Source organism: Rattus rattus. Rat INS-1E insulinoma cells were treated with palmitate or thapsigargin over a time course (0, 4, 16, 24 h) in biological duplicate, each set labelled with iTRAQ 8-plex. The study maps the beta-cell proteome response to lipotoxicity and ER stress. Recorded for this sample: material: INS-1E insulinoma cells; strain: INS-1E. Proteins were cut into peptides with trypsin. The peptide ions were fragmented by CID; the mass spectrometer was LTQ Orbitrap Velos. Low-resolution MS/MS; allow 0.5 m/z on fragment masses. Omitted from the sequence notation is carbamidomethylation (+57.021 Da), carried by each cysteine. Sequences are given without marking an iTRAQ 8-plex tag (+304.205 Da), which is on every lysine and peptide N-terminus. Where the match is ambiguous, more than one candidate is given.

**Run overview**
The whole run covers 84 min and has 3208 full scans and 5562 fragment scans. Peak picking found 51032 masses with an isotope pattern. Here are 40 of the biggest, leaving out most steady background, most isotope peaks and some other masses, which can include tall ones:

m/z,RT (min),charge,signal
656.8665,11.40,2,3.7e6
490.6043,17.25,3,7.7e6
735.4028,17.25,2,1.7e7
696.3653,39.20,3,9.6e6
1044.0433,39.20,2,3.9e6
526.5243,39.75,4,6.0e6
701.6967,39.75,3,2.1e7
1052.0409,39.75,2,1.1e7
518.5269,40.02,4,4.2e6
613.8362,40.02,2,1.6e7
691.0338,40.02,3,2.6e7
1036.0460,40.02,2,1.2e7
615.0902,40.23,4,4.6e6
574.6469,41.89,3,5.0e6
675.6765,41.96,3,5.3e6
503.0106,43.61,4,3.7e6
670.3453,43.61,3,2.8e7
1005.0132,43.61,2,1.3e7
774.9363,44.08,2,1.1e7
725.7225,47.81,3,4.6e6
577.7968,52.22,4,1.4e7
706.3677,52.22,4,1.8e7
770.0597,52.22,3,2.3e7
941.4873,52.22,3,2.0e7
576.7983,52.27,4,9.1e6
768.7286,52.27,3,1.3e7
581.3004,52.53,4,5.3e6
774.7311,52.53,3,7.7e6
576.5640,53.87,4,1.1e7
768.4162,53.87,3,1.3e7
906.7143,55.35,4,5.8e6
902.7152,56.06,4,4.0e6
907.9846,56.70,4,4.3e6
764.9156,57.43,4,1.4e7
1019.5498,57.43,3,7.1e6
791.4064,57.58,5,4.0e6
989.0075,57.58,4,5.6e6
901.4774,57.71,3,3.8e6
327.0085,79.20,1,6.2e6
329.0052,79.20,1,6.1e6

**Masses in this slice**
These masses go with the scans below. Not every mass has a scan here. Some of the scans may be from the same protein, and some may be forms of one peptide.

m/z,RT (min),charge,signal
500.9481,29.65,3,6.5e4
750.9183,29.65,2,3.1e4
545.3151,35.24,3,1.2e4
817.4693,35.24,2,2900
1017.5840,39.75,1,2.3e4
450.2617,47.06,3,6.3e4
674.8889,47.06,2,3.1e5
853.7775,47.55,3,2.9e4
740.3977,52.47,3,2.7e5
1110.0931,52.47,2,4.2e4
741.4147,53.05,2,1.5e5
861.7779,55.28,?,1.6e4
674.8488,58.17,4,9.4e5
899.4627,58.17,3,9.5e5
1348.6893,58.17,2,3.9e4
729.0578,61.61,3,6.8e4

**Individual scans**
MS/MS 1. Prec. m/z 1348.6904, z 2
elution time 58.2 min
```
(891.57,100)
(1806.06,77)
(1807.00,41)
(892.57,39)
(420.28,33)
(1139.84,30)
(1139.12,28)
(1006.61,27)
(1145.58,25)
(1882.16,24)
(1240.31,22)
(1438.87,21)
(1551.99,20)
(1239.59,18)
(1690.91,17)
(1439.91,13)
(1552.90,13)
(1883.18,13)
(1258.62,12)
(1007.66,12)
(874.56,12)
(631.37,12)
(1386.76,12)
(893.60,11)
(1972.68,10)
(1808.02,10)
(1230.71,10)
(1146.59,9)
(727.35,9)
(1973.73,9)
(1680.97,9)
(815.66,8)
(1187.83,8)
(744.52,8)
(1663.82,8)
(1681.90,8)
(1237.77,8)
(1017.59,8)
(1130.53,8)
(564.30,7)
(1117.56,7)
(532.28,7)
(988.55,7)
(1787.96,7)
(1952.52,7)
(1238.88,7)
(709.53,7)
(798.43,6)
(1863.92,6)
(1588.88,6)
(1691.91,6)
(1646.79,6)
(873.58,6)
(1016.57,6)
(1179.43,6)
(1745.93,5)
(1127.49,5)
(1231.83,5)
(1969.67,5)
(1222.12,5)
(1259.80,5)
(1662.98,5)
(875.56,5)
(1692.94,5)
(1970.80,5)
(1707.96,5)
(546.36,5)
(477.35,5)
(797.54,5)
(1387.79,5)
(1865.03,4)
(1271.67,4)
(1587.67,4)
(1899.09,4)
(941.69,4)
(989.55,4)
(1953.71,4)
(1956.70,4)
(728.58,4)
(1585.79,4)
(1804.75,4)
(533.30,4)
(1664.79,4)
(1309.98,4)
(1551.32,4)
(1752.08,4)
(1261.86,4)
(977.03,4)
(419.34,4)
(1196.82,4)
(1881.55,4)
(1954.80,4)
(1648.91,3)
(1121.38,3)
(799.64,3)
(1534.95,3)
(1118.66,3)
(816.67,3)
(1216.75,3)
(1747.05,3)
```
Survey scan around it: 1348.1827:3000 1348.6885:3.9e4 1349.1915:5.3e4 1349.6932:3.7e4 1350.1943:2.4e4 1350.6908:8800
Candidate peptides:
1. DGSYAW[Dioxidation]EIKDFLVNQDR | fairly confident, 90%
Fragment assignments:
420.28	b1+
477.35	b2+
532.28	y4+
546.36	b3-H2O+
564.30	b3+
631.37	y5+
709.53	b4-H2O+
727.35	b4+
744.52	y6+
798.43	b5+
873.58	y7-H2O+
874.56	y7-NH3+
875.56	y7-NH3+ 13C
891.57	y7+
892.57	y7+ 13C
1006.61	y8+
1007.66	y8+ 13C
1016.57	b6+
1117.56	a7+
1127.49	b7-H2O+
1139.12	y16++
1145.58	b7+
1146.59	b7+ 13C
1230.71	a8+
1258.62	b8+
1259.80	b8+ 13C
1438.87	y9+
1439.91	y9+ 13C
1534.95	y10-NH3+
1551.99	y10+
1552.90	y10+ 13C
1680.97	y11+
1681.90	y11+ 13C
1690.91	b9+
1691.91	b9+ 13C
1787.96	b10-H2O+
1806.06	b10+
1807.00	b10+ 13C
1899.09	y12+

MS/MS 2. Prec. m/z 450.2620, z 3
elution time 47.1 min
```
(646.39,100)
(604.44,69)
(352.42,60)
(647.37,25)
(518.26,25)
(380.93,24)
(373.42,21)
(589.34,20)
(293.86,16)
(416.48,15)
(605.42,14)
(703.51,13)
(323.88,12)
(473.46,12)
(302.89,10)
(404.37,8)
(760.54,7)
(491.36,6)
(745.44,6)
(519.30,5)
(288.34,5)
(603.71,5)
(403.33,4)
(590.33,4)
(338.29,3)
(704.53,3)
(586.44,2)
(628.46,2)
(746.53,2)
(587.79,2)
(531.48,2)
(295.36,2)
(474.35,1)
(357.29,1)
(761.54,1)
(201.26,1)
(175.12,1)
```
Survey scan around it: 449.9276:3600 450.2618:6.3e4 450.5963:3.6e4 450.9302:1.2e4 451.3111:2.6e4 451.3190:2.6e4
Candidate peptides:
1. VSLVGADDLR | confident, 99%
Fragment assignments:
175.12	y1+
288.34	y2+
302.89	b3++
323.88	y6++
352.42	b4++
373.42	y7++
380.93	b5++
403.33	y3+
404.37	b1+
416.48	b6++
473.46	y9++
491.36	b2+
518.26	y4+
519.30	y4+ 13C
586.44	b3-H2O+
589.34	y5+
590.33	y5+ 13C
604.44	b3+
605.42	b3+ 13C
646.39	y6+
647.37	y6+ 13C
703.51	b4+
704.53	b4+ 13C
745.44	y7+
746.53	y7+ 13C
760.54	b5+
761.54	b5+ 13C

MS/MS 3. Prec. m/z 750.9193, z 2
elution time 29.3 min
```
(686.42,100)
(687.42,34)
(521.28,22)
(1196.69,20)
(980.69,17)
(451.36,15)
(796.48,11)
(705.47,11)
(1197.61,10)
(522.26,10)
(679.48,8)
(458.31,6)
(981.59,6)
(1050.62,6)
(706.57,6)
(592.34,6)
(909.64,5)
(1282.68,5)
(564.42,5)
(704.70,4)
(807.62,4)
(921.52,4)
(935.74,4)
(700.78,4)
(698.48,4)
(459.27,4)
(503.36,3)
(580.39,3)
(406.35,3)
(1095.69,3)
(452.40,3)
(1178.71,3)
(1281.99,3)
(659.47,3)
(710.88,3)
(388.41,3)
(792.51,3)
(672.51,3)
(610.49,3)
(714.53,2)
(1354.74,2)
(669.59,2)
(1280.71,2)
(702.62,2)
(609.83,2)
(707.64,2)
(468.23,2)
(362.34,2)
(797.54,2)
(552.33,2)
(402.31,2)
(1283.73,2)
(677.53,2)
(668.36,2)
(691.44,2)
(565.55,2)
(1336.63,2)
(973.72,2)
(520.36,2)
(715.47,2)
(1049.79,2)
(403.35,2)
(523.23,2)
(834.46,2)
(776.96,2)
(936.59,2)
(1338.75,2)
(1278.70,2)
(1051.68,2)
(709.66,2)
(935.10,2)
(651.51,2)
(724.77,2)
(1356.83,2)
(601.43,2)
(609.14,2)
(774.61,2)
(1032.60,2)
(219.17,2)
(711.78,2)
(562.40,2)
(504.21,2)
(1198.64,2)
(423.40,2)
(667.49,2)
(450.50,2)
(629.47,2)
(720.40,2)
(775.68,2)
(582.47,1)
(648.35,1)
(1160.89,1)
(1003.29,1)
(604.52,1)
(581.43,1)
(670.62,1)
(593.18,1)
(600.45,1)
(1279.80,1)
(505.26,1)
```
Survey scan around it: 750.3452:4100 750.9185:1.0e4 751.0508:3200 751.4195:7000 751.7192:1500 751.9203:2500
Candidate peptides:
1. TDAISEEK | confident, 99%
Fragment assignments:
406.35	b1+
451.36	y1+
452.40	y1+ 13C
503.36	b2-H2O+
521.28	b2+
522.26	b2+ 13C
564.42	a3+
580.39	y2+
581.43	y2+ 13C
592.34	b3+
593.18	b3+ 13C
691.44	y3-H2O+
705.47	b4+
706.57	b4+ 13C
792.51	b5+
796.48	y4+
797.54	y4+ 13C
909.64	y5+
921.52	b6+
980.69	y6+
981.59	y6+ 13C
1050.62	b7+
1051.68	b7+ 13C
1095.69	y7+

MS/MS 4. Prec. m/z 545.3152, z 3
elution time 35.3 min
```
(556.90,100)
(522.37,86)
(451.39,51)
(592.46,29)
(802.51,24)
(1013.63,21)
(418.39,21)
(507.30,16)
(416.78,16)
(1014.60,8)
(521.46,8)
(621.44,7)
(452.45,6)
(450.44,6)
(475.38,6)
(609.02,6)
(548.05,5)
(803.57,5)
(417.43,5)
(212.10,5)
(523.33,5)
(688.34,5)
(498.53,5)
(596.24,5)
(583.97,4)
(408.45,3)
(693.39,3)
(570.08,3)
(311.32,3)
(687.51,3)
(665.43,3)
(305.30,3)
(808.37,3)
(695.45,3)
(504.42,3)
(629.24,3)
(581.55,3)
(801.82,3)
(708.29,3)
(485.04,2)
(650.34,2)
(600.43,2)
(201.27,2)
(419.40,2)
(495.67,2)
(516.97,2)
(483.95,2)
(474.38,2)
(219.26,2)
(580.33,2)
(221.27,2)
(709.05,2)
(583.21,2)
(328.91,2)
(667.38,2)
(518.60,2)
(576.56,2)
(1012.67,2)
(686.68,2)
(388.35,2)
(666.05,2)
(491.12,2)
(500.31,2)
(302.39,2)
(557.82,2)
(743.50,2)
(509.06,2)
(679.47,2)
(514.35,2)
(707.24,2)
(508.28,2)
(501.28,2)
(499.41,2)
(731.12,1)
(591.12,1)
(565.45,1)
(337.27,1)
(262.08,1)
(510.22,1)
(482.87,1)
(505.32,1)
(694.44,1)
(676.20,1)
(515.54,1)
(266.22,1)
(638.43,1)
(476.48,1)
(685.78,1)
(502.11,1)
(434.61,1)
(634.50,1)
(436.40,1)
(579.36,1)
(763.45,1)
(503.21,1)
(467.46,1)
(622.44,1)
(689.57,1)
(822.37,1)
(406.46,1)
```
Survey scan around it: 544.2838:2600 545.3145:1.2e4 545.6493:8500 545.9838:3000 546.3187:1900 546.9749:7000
Candidate peptides:
1. LGPDDPNVAK | confident, 99%
Fragment assignments:
311.32	y3++
416.78	y5++
418.39	b1+
419.40	b1+ 13C
450.44	b6++
451.39	y1+
452.45	y1+ 13C
474.38	y6++
475.38	b2+
476.48	b2+ 13C
504.42	y2-H2O+
507.30	b7++
522.37	y2+
523.33	y2+ 13C
556.90	b8++
580.33	y8++
592.46	b9++
609.02	y9++
621.44	y3+
622.44	y3+ 13C
687.51	b4+
802.51	b5+
803.57	b5+ 13C
1013.63	b7+
1014.60	b7+ 13C

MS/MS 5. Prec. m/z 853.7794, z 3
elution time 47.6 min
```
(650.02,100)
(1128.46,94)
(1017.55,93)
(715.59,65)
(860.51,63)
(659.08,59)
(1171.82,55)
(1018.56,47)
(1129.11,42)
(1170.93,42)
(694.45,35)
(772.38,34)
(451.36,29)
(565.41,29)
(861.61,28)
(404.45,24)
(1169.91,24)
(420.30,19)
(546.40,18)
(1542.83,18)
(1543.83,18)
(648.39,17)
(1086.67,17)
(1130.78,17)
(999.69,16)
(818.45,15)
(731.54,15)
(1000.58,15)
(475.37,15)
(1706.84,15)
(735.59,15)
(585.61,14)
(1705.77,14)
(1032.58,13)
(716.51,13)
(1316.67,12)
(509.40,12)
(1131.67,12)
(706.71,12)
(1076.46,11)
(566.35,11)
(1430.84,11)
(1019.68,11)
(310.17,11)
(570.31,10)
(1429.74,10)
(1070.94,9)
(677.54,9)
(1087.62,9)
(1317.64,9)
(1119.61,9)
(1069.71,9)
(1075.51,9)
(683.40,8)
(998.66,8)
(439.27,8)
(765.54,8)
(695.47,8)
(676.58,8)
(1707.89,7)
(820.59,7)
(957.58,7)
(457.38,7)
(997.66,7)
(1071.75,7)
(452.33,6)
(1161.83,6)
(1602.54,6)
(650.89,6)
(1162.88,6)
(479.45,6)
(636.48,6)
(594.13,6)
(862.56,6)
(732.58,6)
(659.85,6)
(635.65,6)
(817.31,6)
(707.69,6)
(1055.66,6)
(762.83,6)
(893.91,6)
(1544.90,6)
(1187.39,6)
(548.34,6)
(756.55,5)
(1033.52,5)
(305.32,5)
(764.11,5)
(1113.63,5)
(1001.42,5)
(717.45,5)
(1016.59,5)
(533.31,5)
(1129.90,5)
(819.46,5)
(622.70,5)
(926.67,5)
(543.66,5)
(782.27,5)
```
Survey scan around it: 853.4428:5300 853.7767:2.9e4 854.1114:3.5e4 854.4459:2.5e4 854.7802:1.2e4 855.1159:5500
Candidate peptides:
1. VAAGQEPETELLYCENK | confident, 99%
Fragment assignments:
404.45	b1+
451.36	y1+
452.33	y1+ 13C
457.38	b2-H2O+
475.37	b2+
509.40	y5++
546.40	b3+
548.34	y2-NH3+
565.41	y2+
566.35	y2+ 13C
650.02	b10-H2O++
659.08	b10++
694.45	y3+
695.47	y3+ 13C
715.59	b11++
731.54	b5+
732.58	b5+ 13C
772.38	b12++
860.51	b6+
861.61	b6+ 13C
957.58	b7+
1017.55	y5+
1018.56	y5+ 13C
1069.71	y16-H2O++
1086.67	b8+
1087.62	b8+ 13C
1113.63	y6-NH3+
1316.67	b10+
1317.64	b10+ 13C
1429.74	b11+
1542.83	b12+
1543.83	b12+ 13C

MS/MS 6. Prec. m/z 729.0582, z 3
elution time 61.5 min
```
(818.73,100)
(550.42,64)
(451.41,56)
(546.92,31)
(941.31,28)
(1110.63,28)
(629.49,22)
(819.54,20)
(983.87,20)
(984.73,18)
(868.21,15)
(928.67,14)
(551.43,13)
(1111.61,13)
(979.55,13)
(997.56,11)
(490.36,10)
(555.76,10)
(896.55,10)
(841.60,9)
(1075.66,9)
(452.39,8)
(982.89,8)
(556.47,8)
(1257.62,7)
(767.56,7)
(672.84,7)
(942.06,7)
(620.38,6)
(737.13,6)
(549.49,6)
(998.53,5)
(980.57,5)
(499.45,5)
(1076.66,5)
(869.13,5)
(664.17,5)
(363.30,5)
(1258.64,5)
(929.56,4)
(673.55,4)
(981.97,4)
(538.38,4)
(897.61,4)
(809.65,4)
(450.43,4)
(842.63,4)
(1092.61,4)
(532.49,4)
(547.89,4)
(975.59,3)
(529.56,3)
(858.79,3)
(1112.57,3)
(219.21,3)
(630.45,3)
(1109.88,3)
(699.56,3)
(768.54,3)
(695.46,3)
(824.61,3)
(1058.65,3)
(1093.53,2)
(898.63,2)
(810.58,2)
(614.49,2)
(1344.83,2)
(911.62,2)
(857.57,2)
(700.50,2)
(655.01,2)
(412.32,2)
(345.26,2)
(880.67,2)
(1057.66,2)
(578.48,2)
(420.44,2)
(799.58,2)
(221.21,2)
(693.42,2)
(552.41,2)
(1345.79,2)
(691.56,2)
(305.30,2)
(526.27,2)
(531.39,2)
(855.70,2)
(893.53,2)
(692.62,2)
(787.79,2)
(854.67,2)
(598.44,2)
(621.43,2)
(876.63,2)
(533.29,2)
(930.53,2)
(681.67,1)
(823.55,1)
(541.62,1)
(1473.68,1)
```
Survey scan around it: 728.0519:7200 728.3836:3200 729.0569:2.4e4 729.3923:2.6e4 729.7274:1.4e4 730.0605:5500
Candidate peptides:
1. DEAFETIFSQYVK | confident, 99%
Fragment assignments:
451.41	y1+
452.39	y1+ 13C
490.36	b6-H2O++
499.45	b6++
532.49	y2-H2O+
538.38	y6++
546.92	b7-H2O++
549.49	b2+
550.42	y2+
551.43	y2+ 13C
555.76	b7++
620.38	b3+
621.43	b3+ 13C
629.49	b8++
695.46	y3-H2O+
737.13	b10++
767.56	b4+
768.54	b4+ 13C
818.73	b11++
824.61	y4-NH3+
841.60	y4+
842.63	y4+ 13C
868.21	b12++
896.55	b5+
897.61	b5+ 13C
911.62	y5-NH3+
928.67	y5+
929.56	y5+ 13C
979.55	b6-H2O+
980.57	b6-H2O+ 13C
997.56	b6+
998.53	b6+ 13C
1058.65	y6-NH3+
1075.66	y6+
1076.66	y6+ 13C
1092.61	b7-H2O+
1093.53	b7-H2O+ 13C
1110.63	b7+
1111.61	b7+ 13C
1257.62	b8+
1258.64	b8+ 13C
1344.83	b9+
1345.79	b9+ 13C

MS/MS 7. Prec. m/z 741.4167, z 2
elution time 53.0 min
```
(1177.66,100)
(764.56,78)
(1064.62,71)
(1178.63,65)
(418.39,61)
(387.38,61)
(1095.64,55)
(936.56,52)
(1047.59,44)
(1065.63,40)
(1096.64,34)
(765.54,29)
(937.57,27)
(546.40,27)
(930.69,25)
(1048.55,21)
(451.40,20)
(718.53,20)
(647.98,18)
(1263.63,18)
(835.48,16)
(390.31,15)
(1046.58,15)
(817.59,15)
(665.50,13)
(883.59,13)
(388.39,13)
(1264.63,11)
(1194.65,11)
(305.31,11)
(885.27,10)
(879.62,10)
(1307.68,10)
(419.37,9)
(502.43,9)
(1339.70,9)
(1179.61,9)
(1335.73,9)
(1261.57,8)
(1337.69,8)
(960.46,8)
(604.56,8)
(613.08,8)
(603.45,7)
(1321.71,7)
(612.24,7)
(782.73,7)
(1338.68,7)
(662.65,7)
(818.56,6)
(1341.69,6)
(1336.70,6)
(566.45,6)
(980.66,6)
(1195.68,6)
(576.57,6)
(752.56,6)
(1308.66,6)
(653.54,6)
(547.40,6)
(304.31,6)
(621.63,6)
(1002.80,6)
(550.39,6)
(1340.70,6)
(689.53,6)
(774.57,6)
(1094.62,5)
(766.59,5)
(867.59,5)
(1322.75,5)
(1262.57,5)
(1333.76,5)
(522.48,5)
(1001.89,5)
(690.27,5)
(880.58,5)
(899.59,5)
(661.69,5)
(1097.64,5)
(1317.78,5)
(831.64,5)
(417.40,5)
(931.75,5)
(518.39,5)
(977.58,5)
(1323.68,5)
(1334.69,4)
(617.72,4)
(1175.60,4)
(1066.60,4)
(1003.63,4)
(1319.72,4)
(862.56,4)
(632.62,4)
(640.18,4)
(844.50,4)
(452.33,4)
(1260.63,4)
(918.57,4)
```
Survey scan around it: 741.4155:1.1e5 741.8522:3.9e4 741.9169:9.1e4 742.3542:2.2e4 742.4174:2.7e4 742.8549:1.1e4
Candidate peptides:
1. IQGDVYDVLR | confident, 99%
Fragment assignments:
387.38	y3+
388.39	y3+ 13C
390.31	a1+
418.39	b1+
419.37	b1+ 13C
502.43	y4+
518.39	a2+
546.40	b2+
547.40	b2+ 13C
603.45	b3+
665.50	y5+
718.53	b4+
764.56	y6+
765.54	y6+ 13C
817.59	b5+
818.56	b5+ 13C
862.56	y7-NH3+
879.62	y7+
880.58	y7+ 13C
918.57	y8-H2O+
936.56	y8+
937.57	y8+ 13C
980.66	b6+
1046.58	y9-H2O+
1047.59	y9-NH3+
1048.55	y9-NH3+ 13C
1064.62	y9+
1065.63	y9+ 13C
1095.64	b7+
1096.64	b7+ 13C
1177.66	b8-NH3+
1178.63	b8-NH3+ 13C
1194.65	b8+
1195.68	b8+ 13C
1307.68	b9+
1308.66	b9+ 13C

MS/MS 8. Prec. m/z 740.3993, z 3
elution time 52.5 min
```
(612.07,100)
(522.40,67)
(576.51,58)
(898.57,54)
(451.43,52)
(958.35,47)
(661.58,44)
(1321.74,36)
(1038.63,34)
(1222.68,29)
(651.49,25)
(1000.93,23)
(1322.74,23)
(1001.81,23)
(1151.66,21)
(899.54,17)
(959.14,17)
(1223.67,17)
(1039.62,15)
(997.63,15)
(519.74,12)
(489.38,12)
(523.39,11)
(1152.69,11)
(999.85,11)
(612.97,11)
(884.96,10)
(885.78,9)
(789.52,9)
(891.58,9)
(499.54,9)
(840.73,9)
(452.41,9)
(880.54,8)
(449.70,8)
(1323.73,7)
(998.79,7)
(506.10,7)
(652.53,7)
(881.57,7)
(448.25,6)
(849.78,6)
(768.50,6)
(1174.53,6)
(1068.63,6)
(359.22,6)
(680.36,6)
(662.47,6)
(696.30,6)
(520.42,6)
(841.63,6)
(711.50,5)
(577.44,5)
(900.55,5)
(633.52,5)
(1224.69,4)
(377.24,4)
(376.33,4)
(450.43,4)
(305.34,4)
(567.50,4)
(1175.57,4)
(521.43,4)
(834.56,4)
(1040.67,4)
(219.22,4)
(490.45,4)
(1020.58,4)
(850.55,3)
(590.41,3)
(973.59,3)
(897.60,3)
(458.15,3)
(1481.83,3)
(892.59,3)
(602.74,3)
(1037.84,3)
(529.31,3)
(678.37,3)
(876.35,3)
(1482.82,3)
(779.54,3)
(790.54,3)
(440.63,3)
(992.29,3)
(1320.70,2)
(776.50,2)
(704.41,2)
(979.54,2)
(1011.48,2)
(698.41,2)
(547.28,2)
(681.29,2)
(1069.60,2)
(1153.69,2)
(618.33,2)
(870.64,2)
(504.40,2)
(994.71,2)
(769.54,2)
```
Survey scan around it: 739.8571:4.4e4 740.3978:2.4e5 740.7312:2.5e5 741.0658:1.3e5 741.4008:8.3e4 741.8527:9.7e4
Candidate peptides:
1. ALTEDGFLAVCSEAK | confident, 99%
Fragment assignments:
376.33	b1+
451.43	y1+
452.41	y1+ 13C
489.38	b2+
490.45	b2+ 13C
499.54	y6++
504.40	y2-H2O+
519.74	b7++
522.40	y2+
523.39	y2+ 13C
576.51	b8++
590.41	b3+
612.07	b9++
633.52	y3-H2O+
651.49	y3+
661.58	b10++
834.56	b5+
840.73	b13-H2O++
880.54	y5-H2O+
884.96	b14++
891.58	b6+
892.59	b6+ 13C
898.57	y5+
899.54	y5+ 13C
979.54	y6-H2O+
997.63	y6+
998.79	y6+ 13C
1020.58	b7-H2O+
1038.63	b7+
1039.62	b7+ 13C
1068.63	y7+
1069.60	y7+ 13C
1151.66	b8+
1152.69	b8+ 13C
1222.68	b9+
1223.67	b9+ 13C
1321.74	b10+
1322.74	b10+ 13C
1481.83	b11+

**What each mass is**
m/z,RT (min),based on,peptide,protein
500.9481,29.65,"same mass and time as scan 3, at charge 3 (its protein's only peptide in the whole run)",TDAISEEK,Sar1a (rests on one peptide)
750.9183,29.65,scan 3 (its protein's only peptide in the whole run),TDAISEEK,Sar1a (rests on one peptide)
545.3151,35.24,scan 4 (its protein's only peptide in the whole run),LGPDDPNVAK,Klc1 (rests on one peptide)
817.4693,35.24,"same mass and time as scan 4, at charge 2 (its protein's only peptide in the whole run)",LGPDDPNVAK,Klc1 (rests on one peptide)
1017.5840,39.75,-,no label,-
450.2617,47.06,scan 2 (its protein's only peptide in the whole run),VSLVGADDLR,Scrib (rests on one peptide)
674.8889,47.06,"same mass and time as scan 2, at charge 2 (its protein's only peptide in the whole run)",VSLVGADDLR,Scrib (rests on one peptide)
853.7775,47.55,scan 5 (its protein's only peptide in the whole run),VAAGQEPETELLYCENK,Hint3 (rests on one peptide)
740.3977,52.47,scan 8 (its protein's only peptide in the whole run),ALTEDGFLAVCSEAK,Asns (rests on one peptide)
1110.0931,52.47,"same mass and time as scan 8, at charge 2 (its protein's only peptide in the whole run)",ALTEDGFLAVCSEAK,Asns (rests on one peptide)
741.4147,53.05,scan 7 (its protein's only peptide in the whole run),IQGDVYDVLR,Snx25 (rests on one peptide)
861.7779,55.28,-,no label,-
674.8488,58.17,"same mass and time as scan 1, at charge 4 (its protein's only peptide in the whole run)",DGSYAW[Dioxidation]EIKDFLVNQDR,Mesd (rests on one peptide)
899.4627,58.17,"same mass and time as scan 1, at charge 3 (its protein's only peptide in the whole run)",DGSYAW[Dioxidation]EIKDFLVNQDR,Mesd (rests on one peptide)
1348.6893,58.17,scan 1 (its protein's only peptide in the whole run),DGSYAW[Dioxidation]EIKDFLVNQDR,Mesd (rests on one peptide)
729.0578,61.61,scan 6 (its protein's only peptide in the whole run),DEAFETIFSQYVK,Gramd4 (rests on one peptide)